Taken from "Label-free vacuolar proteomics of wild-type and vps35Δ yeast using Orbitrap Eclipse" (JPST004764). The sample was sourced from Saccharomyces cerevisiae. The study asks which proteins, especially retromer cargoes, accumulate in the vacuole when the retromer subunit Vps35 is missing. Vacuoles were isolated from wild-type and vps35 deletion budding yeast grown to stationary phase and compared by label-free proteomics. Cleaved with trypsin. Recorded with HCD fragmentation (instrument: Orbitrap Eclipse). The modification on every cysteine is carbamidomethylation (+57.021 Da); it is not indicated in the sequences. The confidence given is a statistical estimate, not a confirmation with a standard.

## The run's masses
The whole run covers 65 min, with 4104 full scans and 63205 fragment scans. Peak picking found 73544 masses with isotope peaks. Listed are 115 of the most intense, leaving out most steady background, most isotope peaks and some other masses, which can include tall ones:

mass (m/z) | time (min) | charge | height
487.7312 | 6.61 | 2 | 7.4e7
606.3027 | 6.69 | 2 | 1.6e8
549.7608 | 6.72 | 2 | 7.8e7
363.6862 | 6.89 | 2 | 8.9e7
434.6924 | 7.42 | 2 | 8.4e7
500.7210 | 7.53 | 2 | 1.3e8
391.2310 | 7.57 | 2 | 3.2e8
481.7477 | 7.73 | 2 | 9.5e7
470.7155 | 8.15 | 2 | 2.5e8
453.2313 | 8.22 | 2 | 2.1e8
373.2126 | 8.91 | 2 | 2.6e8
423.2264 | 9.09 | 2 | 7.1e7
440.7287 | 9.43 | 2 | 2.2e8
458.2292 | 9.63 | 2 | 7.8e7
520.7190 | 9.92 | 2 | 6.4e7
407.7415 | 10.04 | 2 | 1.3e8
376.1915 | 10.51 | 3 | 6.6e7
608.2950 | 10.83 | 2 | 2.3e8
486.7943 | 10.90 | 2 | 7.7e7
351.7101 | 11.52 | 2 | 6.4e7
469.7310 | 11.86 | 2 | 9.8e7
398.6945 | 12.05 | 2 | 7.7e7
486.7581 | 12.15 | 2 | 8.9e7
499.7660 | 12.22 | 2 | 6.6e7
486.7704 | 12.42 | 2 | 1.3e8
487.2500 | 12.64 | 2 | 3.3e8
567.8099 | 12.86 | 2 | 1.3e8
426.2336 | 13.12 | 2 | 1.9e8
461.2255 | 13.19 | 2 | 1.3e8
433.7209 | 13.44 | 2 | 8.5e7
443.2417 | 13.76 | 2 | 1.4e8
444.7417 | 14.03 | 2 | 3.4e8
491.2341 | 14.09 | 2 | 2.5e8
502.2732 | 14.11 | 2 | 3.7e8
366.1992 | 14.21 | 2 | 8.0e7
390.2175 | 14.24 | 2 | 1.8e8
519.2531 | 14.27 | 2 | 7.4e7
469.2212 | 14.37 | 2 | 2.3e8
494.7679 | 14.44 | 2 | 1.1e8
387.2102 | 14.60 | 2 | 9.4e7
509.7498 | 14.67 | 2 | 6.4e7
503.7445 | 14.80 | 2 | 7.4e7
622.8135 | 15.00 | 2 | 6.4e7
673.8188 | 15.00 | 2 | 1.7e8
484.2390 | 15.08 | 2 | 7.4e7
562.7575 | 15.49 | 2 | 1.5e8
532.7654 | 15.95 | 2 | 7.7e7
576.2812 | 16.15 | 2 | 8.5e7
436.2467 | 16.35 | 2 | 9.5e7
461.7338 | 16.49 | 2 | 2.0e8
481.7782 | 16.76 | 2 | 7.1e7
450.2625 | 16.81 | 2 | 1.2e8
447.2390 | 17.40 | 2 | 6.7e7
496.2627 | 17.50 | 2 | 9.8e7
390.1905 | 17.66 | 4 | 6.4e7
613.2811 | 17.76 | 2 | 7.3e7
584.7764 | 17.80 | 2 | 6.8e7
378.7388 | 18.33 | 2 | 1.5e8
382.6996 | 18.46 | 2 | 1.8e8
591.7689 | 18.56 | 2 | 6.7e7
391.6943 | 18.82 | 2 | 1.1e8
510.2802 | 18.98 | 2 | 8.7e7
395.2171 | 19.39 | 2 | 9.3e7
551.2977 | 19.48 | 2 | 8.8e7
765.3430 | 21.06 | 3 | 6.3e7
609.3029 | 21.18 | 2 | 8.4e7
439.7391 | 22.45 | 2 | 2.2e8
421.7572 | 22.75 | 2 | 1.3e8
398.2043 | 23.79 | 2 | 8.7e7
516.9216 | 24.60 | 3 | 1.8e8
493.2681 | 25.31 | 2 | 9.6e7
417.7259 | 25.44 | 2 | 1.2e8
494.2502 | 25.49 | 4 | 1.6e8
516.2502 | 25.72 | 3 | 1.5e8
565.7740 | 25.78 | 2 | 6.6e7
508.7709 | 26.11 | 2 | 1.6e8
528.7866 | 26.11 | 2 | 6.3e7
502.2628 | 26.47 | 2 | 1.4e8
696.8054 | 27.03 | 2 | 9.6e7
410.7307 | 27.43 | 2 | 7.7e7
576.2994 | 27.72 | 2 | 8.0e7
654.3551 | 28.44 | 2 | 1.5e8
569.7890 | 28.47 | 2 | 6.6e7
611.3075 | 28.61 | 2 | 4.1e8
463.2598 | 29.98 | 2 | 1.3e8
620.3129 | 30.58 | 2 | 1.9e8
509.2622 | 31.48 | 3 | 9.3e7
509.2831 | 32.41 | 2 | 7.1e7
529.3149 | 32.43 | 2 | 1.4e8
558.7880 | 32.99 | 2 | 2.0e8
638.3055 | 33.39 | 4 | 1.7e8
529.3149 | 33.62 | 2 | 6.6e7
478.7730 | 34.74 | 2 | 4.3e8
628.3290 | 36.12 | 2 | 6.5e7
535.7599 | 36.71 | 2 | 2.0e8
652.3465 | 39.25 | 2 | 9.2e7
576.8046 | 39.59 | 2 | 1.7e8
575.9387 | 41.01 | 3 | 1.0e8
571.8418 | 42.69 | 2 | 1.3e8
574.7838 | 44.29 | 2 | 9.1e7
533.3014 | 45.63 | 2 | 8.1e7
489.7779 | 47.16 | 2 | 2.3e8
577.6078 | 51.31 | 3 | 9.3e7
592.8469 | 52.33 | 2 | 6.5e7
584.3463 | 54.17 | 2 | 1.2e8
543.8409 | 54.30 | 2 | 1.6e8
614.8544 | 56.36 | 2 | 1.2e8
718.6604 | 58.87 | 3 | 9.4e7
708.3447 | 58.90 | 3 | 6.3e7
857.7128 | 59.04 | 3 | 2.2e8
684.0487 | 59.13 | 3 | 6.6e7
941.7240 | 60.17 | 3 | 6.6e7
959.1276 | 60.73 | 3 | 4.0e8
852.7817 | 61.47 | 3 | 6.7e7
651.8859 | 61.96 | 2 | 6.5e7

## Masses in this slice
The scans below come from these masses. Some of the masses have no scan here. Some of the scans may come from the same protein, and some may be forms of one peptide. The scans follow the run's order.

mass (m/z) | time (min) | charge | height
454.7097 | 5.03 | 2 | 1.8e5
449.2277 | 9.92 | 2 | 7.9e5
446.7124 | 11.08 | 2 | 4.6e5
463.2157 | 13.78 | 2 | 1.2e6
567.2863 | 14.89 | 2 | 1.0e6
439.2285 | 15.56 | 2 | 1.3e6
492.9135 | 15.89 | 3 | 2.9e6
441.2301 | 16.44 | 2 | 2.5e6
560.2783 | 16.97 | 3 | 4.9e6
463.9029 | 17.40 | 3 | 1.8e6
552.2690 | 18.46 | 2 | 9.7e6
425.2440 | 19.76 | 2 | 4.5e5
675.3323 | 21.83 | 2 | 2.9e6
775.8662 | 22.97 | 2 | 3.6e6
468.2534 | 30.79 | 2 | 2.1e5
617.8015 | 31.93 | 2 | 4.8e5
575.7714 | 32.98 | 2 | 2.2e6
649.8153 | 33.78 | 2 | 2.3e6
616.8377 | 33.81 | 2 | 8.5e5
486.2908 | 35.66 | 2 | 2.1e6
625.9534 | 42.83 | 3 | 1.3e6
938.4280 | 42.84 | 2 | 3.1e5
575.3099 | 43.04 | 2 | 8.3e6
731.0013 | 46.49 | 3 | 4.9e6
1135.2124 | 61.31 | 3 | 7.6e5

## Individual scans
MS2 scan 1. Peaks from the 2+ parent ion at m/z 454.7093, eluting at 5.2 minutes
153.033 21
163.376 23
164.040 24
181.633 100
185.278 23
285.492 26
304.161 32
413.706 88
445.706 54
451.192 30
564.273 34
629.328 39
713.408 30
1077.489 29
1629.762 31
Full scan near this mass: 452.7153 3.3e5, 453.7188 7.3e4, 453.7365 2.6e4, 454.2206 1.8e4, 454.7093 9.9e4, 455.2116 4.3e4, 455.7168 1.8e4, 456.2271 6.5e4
Proposed sequence: QSELM(+15.99)ER
Certainty: confident
From: Nucleoporin NUP82 (NUP82, P40368)
Annotated peaks: {"prec-H2O++": 445.706, "y_5-CH4SO": 629.328, "y_4": 564.273, "y_2": 304.161, "y_3": 451.192}

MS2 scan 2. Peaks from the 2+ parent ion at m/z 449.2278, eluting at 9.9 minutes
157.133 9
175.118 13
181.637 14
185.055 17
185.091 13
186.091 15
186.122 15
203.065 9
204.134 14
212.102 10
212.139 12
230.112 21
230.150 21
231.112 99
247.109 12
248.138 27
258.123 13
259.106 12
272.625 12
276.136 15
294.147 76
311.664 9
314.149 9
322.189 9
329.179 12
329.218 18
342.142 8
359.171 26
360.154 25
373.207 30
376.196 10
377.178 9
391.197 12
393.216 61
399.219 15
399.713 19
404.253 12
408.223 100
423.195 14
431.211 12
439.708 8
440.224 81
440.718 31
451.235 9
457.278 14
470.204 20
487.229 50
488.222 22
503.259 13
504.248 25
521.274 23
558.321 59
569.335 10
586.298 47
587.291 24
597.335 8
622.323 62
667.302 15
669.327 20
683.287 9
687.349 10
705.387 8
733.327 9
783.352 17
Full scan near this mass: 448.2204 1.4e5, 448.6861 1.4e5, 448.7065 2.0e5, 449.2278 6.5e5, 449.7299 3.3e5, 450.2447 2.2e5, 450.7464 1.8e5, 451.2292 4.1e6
Proposed sequence: QFTQVM(+15.99)K
Certainty: probable
From: Syntaxin PEP12 (PEP12, P32854)
Annotated peaks: {"prec-H2O++": 440.224, "y_2": 294.147, "y_5": 622.323, "y_3": 393.216, "y_5-CH4SO": 558.321, "b_4-H2O": 487.229, "b_5-H2O": 586.298, "prec-NH3++": 440.718, "a_2": 248.138, "b_3-H2O": 359.171, "y_4-NH3": 504.248, "b_3-NH3": 360.154, "y_4": 521.274, "y_2-CH4SO": 230.150, "internal TQ": 230.112, "y_3-CH4SO": 329.218, "b_2": 276.136, "y_4-CH4SO": 457.278, "b_2-H2O": 258.123, "b_2-NH3": 259.106, "internal VM(+15.99)": 247.109, "internal TQV": 329.179, "b_6-CH4SO": 687.349, "internal TQ-H2O": 212.102, "b_6-H2O": 733.327, "y_5++": 311.664, "b_3": 377.178, "y_6-CH4SO": 705.387}

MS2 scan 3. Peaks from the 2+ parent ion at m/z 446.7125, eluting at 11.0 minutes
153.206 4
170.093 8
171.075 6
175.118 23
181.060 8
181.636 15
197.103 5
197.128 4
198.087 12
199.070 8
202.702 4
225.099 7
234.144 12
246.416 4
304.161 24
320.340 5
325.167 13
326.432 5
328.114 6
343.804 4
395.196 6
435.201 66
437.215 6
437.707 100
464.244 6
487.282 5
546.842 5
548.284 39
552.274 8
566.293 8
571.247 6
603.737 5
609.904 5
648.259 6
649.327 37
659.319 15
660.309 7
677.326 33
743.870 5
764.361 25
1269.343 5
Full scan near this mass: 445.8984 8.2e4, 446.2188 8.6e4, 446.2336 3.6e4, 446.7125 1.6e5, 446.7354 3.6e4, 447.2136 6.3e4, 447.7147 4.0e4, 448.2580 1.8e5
Against scan 1, the neutral mass is about 15.99 Da lighter. The peaks in common include that scan's y_2. Shifted by that mass: scan 1's y_3 to 435.201, y_4 to 548.284.
Proposed sequence: QSELMER
Certainty: confident
From: Nucleoporin NUP82 (NUP82, P40368)
Annotated peaks: {"prec-H2O++": 437.707, "y_3": 435.201, "y_4": 548.284, "y_5": 677.326, "y_6": 764.361, "y_2": 304.161, "y_1": 175.118, "y_5-H2O": 659.319, "b_2-H2O": 198.087, "b_2-NH3": 199.070, "b_5-H2O": 571.247, "b_3-NH3": 328.114}

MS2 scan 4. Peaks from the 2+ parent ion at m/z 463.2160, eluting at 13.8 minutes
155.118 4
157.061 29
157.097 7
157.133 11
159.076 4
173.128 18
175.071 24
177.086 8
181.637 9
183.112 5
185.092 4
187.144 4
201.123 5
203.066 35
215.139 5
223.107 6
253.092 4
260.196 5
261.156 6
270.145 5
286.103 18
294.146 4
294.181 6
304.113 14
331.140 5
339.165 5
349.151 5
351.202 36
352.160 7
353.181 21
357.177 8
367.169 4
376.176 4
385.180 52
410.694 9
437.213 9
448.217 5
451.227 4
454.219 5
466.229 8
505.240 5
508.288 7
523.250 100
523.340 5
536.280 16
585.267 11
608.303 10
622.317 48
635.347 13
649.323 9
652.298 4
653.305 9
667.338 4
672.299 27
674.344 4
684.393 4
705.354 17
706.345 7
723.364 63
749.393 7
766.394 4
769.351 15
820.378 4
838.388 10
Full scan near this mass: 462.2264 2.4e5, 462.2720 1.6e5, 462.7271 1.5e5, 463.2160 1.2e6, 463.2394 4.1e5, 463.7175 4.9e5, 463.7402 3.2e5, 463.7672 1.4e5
Proposed sequence: SDTVGDGFK
Certainty: confident
From: Nucleoporin NUP82 (NUP82, P40368)
Annotated peaks: {"y_5": 523.250, "y_7": 723.364, "y_6": 622.317, "y_3": 351.202, "b_2": 203.066, "a_2": 175.071, "y_7-H2O++": 353.181, "internal TV-CO": 173.128, "b_3-H2O": 286.103, "y_7-H2O": 705.354, "b_3": 304.113, "y_8": 838.388, "y_8-H2O++": 410.694, "y_4": 466.229, "internal VG": 157.097, "y_7-NH3": 706.345, "y_2": 294.181, "internal TV-H2O": 183.112, "y_4-H2O": 448.217, "y_5-H2O": 505.240, "internal TV": 201.123, "y_8-H2O": 820.378}

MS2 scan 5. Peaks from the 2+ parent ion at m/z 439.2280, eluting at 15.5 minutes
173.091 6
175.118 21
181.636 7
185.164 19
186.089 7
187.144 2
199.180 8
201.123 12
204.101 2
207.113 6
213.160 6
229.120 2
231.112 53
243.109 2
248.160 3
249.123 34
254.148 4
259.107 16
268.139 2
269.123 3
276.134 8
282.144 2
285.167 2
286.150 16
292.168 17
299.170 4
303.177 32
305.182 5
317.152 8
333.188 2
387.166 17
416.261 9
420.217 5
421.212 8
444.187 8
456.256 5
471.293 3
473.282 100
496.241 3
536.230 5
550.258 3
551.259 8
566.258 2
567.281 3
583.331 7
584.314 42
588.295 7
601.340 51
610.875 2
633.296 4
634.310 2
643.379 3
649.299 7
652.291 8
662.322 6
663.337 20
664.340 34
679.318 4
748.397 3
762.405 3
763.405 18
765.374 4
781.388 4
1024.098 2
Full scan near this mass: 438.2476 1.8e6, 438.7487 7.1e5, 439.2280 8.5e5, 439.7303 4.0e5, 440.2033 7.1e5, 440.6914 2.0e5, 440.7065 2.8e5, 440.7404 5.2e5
Proposed sequence: EFQGIQR
Certainty: confident
From: Syntaxin PEP12 (PEP12, P32854)
Annotated peaks: {"y_4": 473.282, "y_5": 601.340, "y_5-NH3": 584.314, "a_2": 249.123, "y_2": 303.177, "y_1": 175.118, "b_3-H2O": 387.166, "y_2-NH3": 286.150, "b_2-H2O": 259.107, "y_3": 416.261, "b_4-H2O": 444.187, "internal FQ": 276.134, "y_4-NH3": 456.256, "internal QGI": 299.170, "y_2-H2O": 285.167}

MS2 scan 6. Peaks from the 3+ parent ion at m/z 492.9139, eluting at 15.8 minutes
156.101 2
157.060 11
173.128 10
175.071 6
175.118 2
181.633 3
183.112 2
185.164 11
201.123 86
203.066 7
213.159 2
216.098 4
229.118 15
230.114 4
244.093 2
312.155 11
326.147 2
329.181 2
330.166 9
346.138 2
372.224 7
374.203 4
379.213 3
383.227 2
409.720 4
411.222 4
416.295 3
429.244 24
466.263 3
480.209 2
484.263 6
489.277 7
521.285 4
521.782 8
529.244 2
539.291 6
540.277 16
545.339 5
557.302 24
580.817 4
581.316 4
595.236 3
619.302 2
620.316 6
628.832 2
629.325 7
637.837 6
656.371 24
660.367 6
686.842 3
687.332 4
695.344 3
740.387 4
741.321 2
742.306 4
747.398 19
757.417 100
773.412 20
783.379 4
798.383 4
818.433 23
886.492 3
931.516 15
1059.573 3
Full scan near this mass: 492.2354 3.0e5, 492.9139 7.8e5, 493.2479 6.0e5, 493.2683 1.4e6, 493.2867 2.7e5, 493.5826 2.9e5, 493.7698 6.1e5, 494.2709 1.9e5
Proposed sequence: SDNTQLASDELRK
Certainty: confident
From: Syntaxin PEP12 (PEP12, P32854)
Annotated peaks: {"y_7": 818.433, "y_6": 747.398, "y_8": 931.516, "y_9-NH3++": 521.782, "b_2": 203.066, "y_11-NH3++": 629.325, "a_2": 175.071, "y_5": 660.367, "y_11++": 637.837, "y_4": 545.339, "y_10++ isotope": 581.316, "y_7++": 409.720, "y_10++": 580.817, "y_9-H2O++": 521.285, "y_6++": 374.203, "y_8++": 466.263, "y_3": 416.295, "y_12++": 695.344, "y_9": 1059.573, "y_12-NH3++": 686.842, "y_11-H2O++": 628.832}

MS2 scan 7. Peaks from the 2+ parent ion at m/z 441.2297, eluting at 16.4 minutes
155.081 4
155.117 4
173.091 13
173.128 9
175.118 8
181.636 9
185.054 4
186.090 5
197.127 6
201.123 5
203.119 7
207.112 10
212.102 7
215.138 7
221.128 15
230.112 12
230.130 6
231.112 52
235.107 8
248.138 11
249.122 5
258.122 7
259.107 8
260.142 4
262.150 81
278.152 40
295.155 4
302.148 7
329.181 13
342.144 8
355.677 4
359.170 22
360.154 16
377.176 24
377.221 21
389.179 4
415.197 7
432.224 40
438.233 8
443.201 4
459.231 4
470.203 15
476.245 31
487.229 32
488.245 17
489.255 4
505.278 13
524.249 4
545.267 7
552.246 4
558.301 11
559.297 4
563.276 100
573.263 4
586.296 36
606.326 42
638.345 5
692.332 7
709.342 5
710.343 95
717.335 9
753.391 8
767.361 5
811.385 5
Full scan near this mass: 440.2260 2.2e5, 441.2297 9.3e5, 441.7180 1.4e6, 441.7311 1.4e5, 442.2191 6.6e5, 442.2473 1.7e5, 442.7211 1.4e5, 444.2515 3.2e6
Compared with scan 2, this peptide measures about 16.00 Da lighter. The peaks in common include that scan's b_3. Moved by the same mass: that scan's y_2 to 278.152, y_3 to 377.221, y_4 to 505.278, y_5 to 606.326.
Proposed sequence: QFTQVMK
Certainty: confident
From: Syntaxin PEP12 (PEP12, P32854)
Annotated peaks: {"y_5": 606.326, "prec-H2O++": 432.224, "y_2": 278.152, "b_5-H2O": 586.296, "b_4-H2O": 487.229, "internal FTQV": 476.245, "b_3": 377.176, "b_3-H2O": 359.170, "y_3": 377.221, "b_3-NH3": 360.154, "y_4": 505.278, "internal TQV": 329.181, "a_2": 248.138, "b_6-H2O": 717.335, "y_6": 753.391, "b_2-NH3": 259.107, "b_2-H2O": 258.122, "y_2-H2O": 260.142, "y_5-NH3++": 295.155}

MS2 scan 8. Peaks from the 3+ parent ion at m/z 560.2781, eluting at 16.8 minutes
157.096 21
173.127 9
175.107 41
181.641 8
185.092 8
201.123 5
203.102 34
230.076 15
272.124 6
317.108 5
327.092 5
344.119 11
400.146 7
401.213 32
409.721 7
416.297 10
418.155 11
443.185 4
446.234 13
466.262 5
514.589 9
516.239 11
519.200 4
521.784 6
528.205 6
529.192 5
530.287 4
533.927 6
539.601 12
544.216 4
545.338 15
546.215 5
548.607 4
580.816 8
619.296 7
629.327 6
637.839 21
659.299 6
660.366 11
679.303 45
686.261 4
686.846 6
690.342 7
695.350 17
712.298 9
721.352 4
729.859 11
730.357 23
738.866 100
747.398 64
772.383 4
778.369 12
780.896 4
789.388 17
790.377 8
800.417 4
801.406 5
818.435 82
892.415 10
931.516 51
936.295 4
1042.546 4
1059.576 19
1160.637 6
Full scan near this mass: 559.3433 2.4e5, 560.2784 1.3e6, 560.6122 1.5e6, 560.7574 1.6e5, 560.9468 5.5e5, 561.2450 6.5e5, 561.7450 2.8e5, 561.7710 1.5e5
Relative to scan 6, this peptide measures about 202.09 Da heavier. Shared peaks include that scan's y_7, y_7++, y_8, y_8++, y_9, y_10++, y_11++ and y_12++.
Proposed sequence: TTSDNTQLASDELRK
Certainty: confident
From: Syntaxin PEP12 (PEP12, P32854)
Annotated peaks: {"y_13++": 738.866, "y_7": 818.435, "y_6": 747.398, "y_8": 931.516, "a_2": 175.107, "b_2": 203.102, "y_13-NH3++": 730.357, "y_11++": 637.839, "y_9": 1059.576, "y_12++": 695.350, "y_14++": 789.388, "y_4": 545.338, "internal DN": 230.076, "y_5": 660.366, "y_13-H2O++": 729.859, "internal TSDN": 418.155, "y_3": 416.297, "y_10++": 580.816, "b_2-H2O": 185.092, "y_7++": 409.721, "y_9-NH3++": 521.784, "y_11-NH3++": 629.327, "b_3-H2O": 272.124, "internal SDN": 317.108, "y_7-NH3": 801.406, "y_8++": 466.262, "y_7-H2O": 800.417, "y_9-NH3": 1042.546, "b_5": 519.200, "y_9++": 530.287}

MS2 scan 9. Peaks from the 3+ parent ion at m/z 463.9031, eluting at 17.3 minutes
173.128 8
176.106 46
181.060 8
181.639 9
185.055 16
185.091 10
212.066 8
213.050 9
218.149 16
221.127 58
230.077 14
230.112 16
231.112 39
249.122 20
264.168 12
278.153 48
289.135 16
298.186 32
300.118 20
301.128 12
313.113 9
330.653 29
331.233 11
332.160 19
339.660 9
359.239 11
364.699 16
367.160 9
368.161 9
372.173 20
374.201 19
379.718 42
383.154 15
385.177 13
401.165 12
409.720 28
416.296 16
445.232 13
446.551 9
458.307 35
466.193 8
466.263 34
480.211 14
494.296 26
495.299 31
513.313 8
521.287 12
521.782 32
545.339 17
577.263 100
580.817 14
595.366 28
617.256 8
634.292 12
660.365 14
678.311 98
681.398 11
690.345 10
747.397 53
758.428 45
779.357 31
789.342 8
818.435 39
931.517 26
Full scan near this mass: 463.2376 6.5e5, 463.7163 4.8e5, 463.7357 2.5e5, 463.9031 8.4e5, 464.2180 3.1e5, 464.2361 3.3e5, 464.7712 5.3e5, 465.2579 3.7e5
Against scan 6, this peptide measures about 87.03 Da lighter. Recurring here: scan 6's y_5, y_6, y_6++, y_7, y_7++, y_8, y_8++ and y_10++.
Proposed sequence: DNTQLASDELRK
Certainty: confident
From: Syntaxin PEP12 (PEP12, P32854)
Annotated peaks: {"y_6": 747.397, "y_7": 818.435, "y_8++": 466.263, "y_9-NH3++": 521.782, "y_7++": 409.720, "y_8": 931.517, "y_6++": 374.201, "y_4": 545.339, "y_3": 416.296, "y_10++": 580.817, "y_5": 660.365, "b_2": 230.077, "y_4-H2O++": 264.168, "y_9-H2O++": 521.287, "b_3-H2O": 313.113, "b_2-NH3": 213.050, "b_2-H2O": 212.066}

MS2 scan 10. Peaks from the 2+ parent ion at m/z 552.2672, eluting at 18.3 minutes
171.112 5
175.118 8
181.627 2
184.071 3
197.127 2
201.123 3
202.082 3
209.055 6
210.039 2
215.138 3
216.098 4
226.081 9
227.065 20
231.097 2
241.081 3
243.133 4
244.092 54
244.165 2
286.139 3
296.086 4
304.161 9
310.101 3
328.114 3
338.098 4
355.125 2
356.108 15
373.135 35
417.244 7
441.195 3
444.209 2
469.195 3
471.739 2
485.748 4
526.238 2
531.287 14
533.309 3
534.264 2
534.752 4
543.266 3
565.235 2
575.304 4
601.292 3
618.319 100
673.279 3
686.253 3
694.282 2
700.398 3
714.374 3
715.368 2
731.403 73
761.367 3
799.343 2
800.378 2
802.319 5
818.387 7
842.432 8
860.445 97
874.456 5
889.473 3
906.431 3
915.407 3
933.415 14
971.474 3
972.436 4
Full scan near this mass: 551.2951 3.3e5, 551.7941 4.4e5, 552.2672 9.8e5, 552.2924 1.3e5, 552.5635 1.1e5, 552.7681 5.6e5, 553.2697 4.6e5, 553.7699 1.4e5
Proposed sequence: DQEISNIER
Certainty: confident
From: Syntaxin PEP12 (PEP12, P32854)
Annotated peaks: {"y_5": 618.319, "y_7": 860.445, "y_6": 731.403, "b_2": 244.092, "b_3": 373.135, "b_2-NH3": 227.065, "b_3-NH3": 356.108, "y_4": 531.287, "b_2-H2O": 226.081, "y_2": 304.161, "y_1": 175.118, "y_7-H2O": 842.432, "y_3": 417.244, "internal EI": 243.133, "a_2": 216.098, "y_8-H2O++": 485.748, "y_8-NH3": 971.474, "y_5-NH3": 601.292, "y_6-NH3": 714.374, "internal IS": 201.123, "b_4-NH3": 469.195, "internal SN-H2O": 184.071, "internal EI-CO": 215.138, "internal SN": 202.082, "prec-H2O++": 543.266, "internal EISN": 444.209, "b_3-H2O": 355.125, "b_7": 800.378}

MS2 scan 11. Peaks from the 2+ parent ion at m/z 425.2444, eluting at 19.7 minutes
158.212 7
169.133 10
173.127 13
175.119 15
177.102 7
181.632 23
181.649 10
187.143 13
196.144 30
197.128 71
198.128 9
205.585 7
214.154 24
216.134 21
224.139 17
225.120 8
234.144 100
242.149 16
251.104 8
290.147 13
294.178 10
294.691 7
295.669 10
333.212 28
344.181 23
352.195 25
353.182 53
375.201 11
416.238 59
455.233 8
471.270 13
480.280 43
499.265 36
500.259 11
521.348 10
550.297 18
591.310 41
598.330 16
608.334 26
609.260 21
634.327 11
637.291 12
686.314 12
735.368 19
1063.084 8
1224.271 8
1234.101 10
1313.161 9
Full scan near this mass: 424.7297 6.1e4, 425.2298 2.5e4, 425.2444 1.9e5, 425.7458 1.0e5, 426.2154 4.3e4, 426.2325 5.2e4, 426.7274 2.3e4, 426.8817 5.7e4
Proposed sequence: QLQFVSK
Certainty: probable
From: Nucleoporin NUP82 (NUP82, P40368)
Annotated peaks: {"y_2": 234.144, "prec-H2O++": 416.238, "b_3-NH3": 353.182, "y_4": 480.280, "y_5-NH3": 591.310, "b_4-H2O": 499.265, "y_3": 333.212, "y_5": 608.334, "b_3-H2O": 352.195, "a_2": 214.154, "y_2-H2O": 216.134, "b_2-H2O": 224.139, "b_5-H2O": 598.330, "b_2": 242.149, "internal QFV": 375.201, "y_5-H2O++": 295.669, "b_2-NH3": 225.120}

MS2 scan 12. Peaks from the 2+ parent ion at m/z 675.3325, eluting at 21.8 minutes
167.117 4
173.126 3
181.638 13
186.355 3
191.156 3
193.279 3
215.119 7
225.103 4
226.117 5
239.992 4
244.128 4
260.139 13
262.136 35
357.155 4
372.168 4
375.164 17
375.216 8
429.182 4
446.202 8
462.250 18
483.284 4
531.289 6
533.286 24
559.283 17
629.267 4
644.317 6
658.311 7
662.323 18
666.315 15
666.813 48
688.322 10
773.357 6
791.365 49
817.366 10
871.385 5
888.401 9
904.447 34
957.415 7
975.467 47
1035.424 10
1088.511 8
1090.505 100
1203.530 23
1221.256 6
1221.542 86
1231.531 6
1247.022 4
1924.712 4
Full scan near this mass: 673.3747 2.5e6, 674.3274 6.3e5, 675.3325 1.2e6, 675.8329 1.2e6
Proposed sequence: KMDAIEEASLDK
Certainty: confident
From: Syntaxin PEP12 (PEP12, P32854)
Annotated peaks: {"y_10": 1090.505, "y_11": 1221.542, "y_7": 791.365, "prec-NH3++": 666.813, "y_2": 262.136, "y_8": 904.447, "y_5": 533.286, "b_11": 1203.530, "y_6": 662.323, "y_4": 462.250, "b_5": 559.283, "b_3": 375.164, "prec-H2O++": 666.315, "b_2": 260.139, "b_6": 688.322, "b_7": 817.366, "b_8": 888.401, "b_10": 1088.511, "b_4": 446.202, "y_3": 375.216, "b_9-H2O": 957.415, "y_7-H2O": 773.357, "y_6-H2O": 644.317, "a_5": 531.289, "b_8-NH3": 871.385, "b_3-H2O": 357.155, "internal IEE": 372.168, "y_2-H2O": 244.128}

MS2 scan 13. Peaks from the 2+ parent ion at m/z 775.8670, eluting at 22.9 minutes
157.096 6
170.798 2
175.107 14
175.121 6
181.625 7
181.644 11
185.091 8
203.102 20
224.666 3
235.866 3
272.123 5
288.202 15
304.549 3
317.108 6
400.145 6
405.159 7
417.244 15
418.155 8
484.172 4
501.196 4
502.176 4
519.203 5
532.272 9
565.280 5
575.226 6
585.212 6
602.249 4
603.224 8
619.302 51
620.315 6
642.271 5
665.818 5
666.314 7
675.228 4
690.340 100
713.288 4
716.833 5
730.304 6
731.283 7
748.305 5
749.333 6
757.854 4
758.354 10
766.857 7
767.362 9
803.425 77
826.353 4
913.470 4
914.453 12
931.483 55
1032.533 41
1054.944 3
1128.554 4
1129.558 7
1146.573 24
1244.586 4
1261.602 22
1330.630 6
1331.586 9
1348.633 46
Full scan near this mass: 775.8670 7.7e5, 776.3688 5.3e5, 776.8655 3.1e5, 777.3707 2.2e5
Relative to scan 8, the neutral mass is about 128.09 Da lighter. The peaks in common include that scan's b_2 and b_5. Moved by the same mass: that scan's y_3 to 288.202 (y_2 here), y_4 to 417.244 (y_3 here), y_5 to 532.272 (y_4 here), y_6 to 619.302 (y_5 here), y_7 to 690.340 (y_6 here).
Proposed sequence: TTSDNTQLASDELR
Certainty: confident
From: Syntaxin PEP12 (PEP12, P32854)
Annotated peaks: {"y_6": 690.340, "y_7": 803.425, "y_8": 931.483, "y_5": 619.302, "y_12": 1348.633, "y_9": 1032.533, "y_10": 1146.573, "y_11": 1261.602, "b_2": 203.102, "y_2": 288.202, "y_3": 417.244, "a_2": 175.107, "y_8-NH3": 914.453, "prec-NH3++": 767.362, "y_4": 532.272, "b_2-H2O": 185.091, "b_6-NH3": 603.224, "internal TSDN": 418.155, "prec-H2O++": 766.857, "b_4": 405.159, "b_7-NH3": 731.283, "y_12-H2O++ isotope": 666.314, "y_12-H2O": 1330.630, "b_7-H2O": 730.304, "internal SDN": 317.108, "y_1": 175.121, "b_5": 519.203, "y_12-H2O++": 665.818, "b_7": 748.305, "b_3-H2O": 272.123, "y_10-NH3++": 565.280, "y_13-NH3++": 716.833, "b_5-NH3": 502.176, "b_5-H2O": 501.196, "y_8-H2O": 913.470, "y_10-H2O": 1128.554}

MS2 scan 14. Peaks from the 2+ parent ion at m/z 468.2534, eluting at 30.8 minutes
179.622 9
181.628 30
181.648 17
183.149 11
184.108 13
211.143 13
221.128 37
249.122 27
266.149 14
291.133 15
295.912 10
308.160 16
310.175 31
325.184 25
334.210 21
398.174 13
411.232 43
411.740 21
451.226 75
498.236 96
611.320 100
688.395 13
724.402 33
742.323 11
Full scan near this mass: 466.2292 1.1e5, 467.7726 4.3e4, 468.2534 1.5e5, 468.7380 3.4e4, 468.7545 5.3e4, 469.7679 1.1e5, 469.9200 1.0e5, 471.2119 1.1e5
Proposed sequence: NPLIGMYK
Certainty: confident
From: Phosphatase DCR2 (DCR2, Q05924)
Annotated peaks: {"y_5": 611.320, "y_4": 498.236, "y_7++": 411.232, "y_6": 724.402, "y_2": 310.175, "b_3": 325.184, "b_3-NH3": 308.160, "internal PL": 211.143, "a_2": 184.108, "internal PL-CO": 183.149}

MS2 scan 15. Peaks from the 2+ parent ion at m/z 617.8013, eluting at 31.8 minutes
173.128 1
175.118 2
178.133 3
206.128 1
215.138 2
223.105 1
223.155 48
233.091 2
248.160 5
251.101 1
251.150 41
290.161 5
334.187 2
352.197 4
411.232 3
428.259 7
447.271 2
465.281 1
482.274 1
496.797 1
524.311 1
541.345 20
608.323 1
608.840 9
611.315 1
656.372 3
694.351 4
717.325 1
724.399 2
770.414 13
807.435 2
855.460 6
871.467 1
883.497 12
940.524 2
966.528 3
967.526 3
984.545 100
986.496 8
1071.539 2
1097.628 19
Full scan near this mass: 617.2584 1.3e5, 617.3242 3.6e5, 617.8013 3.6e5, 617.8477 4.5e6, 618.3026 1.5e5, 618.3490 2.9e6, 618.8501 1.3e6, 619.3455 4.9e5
Proposed sequence: YSEPAYLTYK
Certainty: probable
From: Phosphatase DCR2 (DCR2, Q05924)
Annotated peaks: {"y_7": 855.460, "b_2-H2O": 233.091, "y_9": 1071.539, "b_2": 251.101, "a_2": 223.105, "y_4": 524.311}

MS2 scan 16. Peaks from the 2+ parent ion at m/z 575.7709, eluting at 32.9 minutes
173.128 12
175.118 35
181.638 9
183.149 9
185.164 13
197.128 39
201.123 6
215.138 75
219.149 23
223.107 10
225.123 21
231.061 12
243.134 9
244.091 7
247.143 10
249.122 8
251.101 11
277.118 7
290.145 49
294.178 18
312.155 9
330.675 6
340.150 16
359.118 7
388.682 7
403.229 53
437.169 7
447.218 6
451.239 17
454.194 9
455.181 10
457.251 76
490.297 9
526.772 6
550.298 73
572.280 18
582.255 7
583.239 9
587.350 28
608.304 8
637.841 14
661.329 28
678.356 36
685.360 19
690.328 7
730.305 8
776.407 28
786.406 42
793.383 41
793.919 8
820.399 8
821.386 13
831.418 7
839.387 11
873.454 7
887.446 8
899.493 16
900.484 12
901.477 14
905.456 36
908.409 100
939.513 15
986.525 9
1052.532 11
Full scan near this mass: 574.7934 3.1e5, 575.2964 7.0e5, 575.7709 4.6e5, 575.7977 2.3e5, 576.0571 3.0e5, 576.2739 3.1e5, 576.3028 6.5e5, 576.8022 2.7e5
Proposed sequence: ELDDQFIDR
Certainty: confident
From: Sphingolipid long chain base-responsive protein PIL1 (PIL1, P53252)
Annotated peaks: {"y_7": 908.409, "a_2": 215.138, "y_4": 550.298, "y_3": 403.229, "y_2": 290.145, "y_6": 793.383, "y_5": 678.356, "y_1": 175.118, "y_5-NH3": 661.329, "b_2-H2O": 225.123, "b_3-H2O": 340.150, "internal DD": 231.061, "b_4-H2O": 455.181, "b_5-H2O": 583.239, "b_2": 243.134, "b_6-H2O": 730.305, "internal DDQ": 359.118, "internal DQ": 244.091, "y_6-NH3++": 388.682, "y_5-H2O++": 330.675}

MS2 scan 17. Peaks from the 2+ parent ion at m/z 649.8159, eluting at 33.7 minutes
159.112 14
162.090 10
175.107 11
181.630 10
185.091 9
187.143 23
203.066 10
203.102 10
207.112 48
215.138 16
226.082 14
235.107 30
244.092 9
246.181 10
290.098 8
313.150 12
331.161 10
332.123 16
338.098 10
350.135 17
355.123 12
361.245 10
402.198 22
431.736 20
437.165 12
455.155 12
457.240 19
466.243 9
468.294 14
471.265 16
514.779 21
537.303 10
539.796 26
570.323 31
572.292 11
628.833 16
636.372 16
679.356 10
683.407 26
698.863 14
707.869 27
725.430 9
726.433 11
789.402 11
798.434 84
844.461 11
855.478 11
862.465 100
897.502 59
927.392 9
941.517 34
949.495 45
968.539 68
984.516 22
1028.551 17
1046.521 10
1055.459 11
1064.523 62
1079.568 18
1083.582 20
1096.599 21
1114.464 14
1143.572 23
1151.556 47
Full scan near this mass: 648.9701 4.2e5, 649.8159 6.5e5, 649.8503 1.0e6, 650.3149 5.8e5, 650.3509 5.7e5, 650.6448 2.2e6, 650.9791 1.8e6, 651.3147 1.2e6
Proposed sequence: FSDSPEFQTLK
Certainty: confident
From: Syntaxin PEP12 (PEP12, P32854)
Annotated peaks: {"y_7": 862.465, "y_9": 1064.523, "a_2": 207.112, "y_10": 1151.556, "y_8": 949.495, "b_2": 235.107, "y_7++": 431.736, "b_3": 350.135, "b_3-H2O": 332.123, "y_5": 636.372, "b_4": 437.165, "y_7-H2O": 844.461, "y_3": 361.245, "y_9-H2O": 1046.521, "y_8-H2O++": 466.243, "internal SDS": 290.098}
Probably co-isolated: ENEYGTLDSPGHLYQVK (3+), giving b_2 244.092, y_2 246.181, y_4 537.303, y_8 941.517, y_9 1028.551, y_10 1143.572

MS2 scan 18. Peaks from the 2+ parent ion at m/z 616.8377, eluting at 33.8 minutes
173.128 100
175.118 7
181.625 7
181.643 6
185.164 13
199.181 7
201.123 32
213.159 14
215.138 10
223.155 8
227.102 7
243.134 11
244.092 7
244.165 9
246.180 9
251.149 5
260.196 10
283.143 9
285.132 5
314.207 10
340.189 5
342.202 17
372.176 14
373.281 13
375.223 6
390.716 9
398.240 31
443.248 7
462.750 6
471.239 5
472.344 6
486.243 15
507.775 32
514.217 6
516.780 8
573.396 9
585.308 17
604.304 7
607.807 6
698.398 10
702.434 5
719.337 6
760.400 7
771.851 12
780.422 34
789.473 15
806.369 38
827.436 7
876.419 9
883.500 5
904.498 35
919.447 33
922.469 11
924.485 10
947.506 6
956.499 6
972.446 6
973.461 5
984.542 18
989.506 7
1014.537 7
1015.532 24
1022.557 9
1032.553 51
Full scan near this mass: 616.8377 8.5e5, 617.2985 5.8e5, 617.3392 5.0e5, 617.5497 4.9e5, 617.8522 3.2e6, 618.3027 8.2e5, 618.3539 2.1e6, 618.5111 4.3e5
Proposed sequence: SIQDSETVLLK
Certainty: confident
From: Phosphatase DCR2 (DCR2, Q05924)
Annotated peaks: {"a_2": 173.128, "y_9": 1032.553, "y_8": 904.498, "b_2": 201.123, "y_9-H2O++": 507.775, "y_9-NH3": 1015.532, "y_7": 789.473, "internal VL": 213.159, "y_3": 373.281, "internal VL-CO": 185.164, "y_2": 260.196, "internal TVL": 314.207, "y_5": 573.396, "y_9++": 516.780, "internal ETVL": 443.248, "y_9-H2O": 1014.537, "internal QD": 244.092, "b_5-NH3": 514.217, "y_4": 472.344, "y_6": 702.434}

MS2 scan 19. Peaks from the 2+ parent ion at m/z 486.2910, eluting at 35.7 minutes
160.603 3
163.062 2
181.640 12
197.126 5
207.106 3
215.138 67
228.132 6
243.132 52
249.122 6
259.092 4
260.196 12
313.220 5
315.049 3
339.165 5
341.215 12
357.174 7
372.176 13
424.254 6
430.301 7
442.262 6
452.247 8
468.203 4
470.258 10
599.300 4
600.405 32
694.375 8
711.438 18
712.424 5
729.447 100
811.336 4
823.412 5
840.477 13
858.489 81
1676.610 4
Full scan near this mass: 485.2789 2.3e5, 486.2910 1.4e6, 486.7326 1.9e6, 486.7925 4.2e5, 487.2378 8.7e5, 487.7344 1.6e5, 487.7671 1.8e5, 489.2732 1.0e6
Proposed sequence: IEEIGGLIK
Certainty: confident
From: Syntaxin PEP12 (PEP12, P32854)
Annotated peaks: {"y_7": 729.447, "y_8": 858.489, "a_2": 215.138, "b_2": 243.132, "y_6": 600.405, "y_7-H2O": 711.438, "y_8-H2O": 840.477, "b_3": 372.176, "y_2": 260.196, "internal IGGL": 341.215, "b_7-H2O": 694.375, "y_4": 430.301, "internal EIGG": 357.174, "internal IGG": 228.132, "y_7-NH3": 712.424, "internal EE": 259.092, "b_6": 599.300}

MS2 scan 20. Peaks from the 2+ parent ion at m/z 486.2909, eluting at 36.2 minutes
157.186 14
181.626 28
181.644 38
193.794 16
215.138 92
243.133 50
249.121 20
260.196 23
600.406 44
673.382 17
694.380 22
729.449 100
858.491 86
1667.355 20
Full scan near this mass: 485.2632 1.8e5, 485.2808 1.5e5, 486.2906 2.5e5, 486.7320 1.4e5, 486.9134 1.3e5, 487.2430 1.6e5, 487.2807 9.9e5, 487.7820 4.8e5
The same precursor as scan 19 and at about the same time. The peaks in common include scan 19's b_2, y_2, y_6, y_7 and y_8.
Proposed sequence: IEEIGGLIK
Certainty: confident
From: Syntaxin PEP12 (PEP12, P32854)
Annotated peaks: {"y_7": 729.449, "a_2": 215.138, "y_8": 858.491, "b_2": 243.133, "y_6": 600.406, "y_2": 260.196, "b_7-H2O": 694.380}

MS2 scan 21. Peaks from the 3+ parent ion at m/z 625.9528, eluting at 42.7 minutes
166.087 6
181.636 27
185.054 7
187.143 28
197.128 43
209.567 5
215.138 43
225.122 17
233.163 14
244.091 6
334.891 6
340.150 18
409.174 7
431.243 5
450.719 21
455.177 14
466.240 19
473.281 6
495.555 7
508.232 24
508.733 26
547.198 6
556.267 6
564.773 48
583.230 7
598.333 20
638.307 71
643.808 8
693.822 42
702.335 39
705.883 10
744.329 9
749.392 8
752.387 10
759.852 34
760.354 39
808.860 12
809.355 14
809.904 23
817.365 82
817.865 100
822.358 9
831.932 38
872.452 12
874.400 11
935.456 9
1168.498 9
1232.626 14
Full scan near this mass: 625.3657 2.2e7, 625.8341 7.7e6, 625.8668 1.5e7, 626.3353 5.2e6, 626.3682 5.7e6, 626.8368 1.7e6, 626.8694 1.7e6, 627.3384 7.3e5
Proposed sequence: ELDDQFIDRYDQYR
Certainty: confident
From: Sphingolipid long chain base-responsive protein PIL1 (PIL1, P53252)
Annotated peaks: {"y_12++ isotope": 817.865, "y_12++": 817.365, "y_9++": 638.307, "y_8++": 564.773, "a_2": 215.138, "y_10-NH3++": 693.822, "y_10++": 702.335, "y_11++ isotope": 760.354, "y_11++": 759.852, "y_7++ isotope": 508.733, "y_7++": 508.232, "y_6++": 450.719, "y_3": 466.240, "b_3-H2O": 340.150, "b_2-H2O": 225.122, "y_12-NH3++ isotope": 809.355, "b_4-H2O": 455.177, "y_12-NH3++": 808.860, "y_5": 744.329, "b_5-H2O": 583.230, "internal DQ": 244.091, "y_8-NH3++": 556.267}

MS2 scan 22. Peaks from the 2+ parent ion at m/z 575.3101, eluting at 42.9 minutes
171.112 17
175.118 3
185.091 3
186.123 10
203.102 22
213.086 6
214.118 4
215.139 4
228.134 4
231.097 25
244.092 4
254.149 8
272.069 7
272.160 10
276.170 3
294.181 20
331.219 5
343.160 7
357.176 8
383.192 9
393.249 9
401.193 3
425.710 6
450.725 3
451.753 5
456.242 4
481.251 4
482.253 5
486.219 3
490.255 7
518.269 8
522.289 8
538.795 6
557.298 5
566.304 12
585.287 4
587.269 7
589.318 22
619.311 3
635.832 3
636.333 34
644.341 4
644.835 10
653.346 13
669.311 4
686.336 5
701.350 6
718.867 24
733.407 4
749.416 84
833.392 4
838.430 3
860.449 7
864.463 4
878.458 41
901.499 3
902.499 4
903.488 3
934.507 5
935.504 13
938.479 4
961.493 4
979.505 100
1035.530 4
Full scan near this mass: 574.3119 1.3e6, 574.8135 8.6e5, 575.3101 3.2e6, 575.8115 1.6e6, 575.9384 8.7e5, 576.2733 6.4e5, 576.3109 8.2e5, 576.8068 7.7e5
Proposed sequence: GITELNEVFK
Certainty: confident
From: Syntaxin PEP12 (PEP12, P32854)
Annotated peaks: {"y_8": 979.505, "y_6": 749.416, "y_7": 878.458, "y_5": 636.333, "internal TE": 231.097, "internal TE-CO": 203.102, "y_2": 294.181, "b_2": 171.112, "prec-H2O++": 566.304, "b_3": 272.160, "y_3": 393.249, "b_4-H2O": 383.192, "b_3-H2O": 254.149, "y_4": 522.289, "internal ELN": 357.176, "y_8++": 490.255, "y_7-H2O": 860.449, "internal NEV": 343.160, "internal TE-H2O": 213.086, "y_8-H2O++": 481.251, "y_8-H2O": 961.493, "internal LNEV": 456.242, "internal LN": 228.134, "internal NE": 244.092, "internal IT": 215.139, "y_2-H2O": 276.170, "internal ELNE": 486.219, "y_5-NH3": 619.311, "b_8-H2O": 838.430}

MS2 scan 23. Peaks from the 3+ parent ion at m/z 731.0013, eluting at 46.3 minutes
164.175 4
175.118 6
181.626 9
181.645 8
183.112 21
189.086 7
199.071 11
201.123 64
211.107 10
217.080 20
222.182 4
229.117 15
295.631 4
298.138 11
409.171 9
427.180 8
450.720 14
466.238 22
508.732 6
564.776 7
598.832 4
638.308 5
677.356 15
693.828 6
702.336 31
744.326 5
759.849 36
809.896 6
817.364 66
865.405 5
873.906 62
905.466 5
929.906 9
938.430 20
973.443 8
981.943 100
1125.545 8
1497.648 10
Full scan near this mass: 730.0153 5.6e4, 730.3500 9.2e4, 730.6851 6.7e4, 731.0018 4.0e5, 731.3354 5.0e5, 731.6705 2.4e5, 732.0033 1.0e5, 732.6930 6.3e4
Relative to scan 21, the neutral mass is about 315.15 Da heavier. Recurring here: that scan's y_3, y_5, y_6++, y_8++, y_9++, y_10++, y_11++ and y_12++.
Proposed sequence: EVSELDDQFIDRYDQYR
Certainty: confident
From: Sphingolipid long chain base-responsive protein PIL1 (PIL1, P53252)
Annotated peaks: {"y_15++": 981.943, "y_12++": 817.364, "a_2": 201.123, "y_13++": 873.906, "y_11++": 759.849, "y_10++": 702.336, "y_3": 466.238, "internal SE": 217.080, "y_14++": 938.430, "b_2": 229.117, "y_6++": 450.720, "internal SE-H2O": 199.071, "b_3-H2O": 298.138, "b_2-H2O": 211.107, "y_14-NH3++": 929.906, "b_4-H2O": 427.180, "y_8++": 564.776, "internal SE-CO": 189.086, "y_10-NH3++": 693.828, "y_1": 175.118, "y_5": 744.326, "y_9++": 638.308}

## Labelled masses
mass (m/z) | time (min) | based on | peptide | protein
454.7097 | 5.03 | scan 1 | QSELM(+15.99)ER | NUP82
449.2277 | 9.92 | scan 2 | QFTQVM(+15.99)K | PEP12
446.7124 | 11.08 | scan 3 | QSELMER | NUP82
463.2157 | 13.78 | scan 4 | SDTVGDGFK | NUP82
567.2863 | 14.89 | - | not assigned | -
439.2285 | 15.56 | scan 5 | EFQGIQR | PEP12
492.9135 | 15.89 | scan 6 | SDNTQLASDELRK | PEP12
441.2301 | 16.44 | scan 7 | QFTQVMK | PEP12
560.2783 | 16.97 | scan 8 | TTSDNTQLASDELRK | PEP12
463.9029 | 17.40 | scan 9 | DNTQLASDELRK | PEP12
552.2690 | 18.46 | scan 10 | DQEISNIER | PEP12
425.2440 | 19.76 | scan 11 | QLQFVSK | NUP82
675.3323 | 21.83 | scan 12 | KMDAIEEASLDK | PEP12
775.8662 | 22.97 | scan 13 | TTSDNTQLASDELR | PEP12
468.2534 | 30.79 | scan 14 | NPLIGMYK | DCR2
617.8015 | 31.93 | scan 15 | YSEPAYLTYK | DCR2
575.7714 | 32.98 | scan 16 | ELDDQFIDR | PIL1
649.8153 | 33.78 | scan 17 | FSDSPEFQTLK | PEP12
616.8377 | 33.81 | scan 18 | SIQDSETVLLK | DCR2
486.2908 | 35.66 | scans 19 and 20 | IEEIGGLIK | PEP12
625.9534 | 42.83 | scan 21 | ELDDQFIDRYDQYR | PIL1
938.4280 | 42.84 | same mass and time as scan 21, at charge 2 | ELDDQFIDRYDQYR | PIL1
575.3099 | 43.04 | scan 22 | GITELNEVFK | PEP12
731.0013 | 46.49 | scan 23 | EVSELDDQFIDRYDQYR | PIL1
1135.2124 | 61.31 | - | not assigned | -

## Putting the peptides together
- Scans 1, 3, 4 and 11: 3 peptides of Nucleoporin NUP82 (NUP82, P40368). These scans cover residues 252-258, 470-478 and 595-601 of its 713 residues.
- Scans 2, 5, 6, 7, 8, 9, 10, 12, 13, 17, 19, 20 and 22: 11 peptides of Syntaxin PEP12 (PEP12, P32854). These scans cover residues 20-30, 79-87, 95-106, 125-138, 202-220 and 242-256 of its 288 residues.
- Scans 14, 15 and 18: 3 peptides of Phosphatase DCR2 (DCR2, Q05924). These scans cover residues 217-226, 309-319 and 463-470 of its 578 residues.
- Scans 16, 21 and 23: 3 peptides of Sphingolipid long chain base-responsive protein PIL1 (PIL1, P53252). These scans cover residues 110-126 of its 339 residues.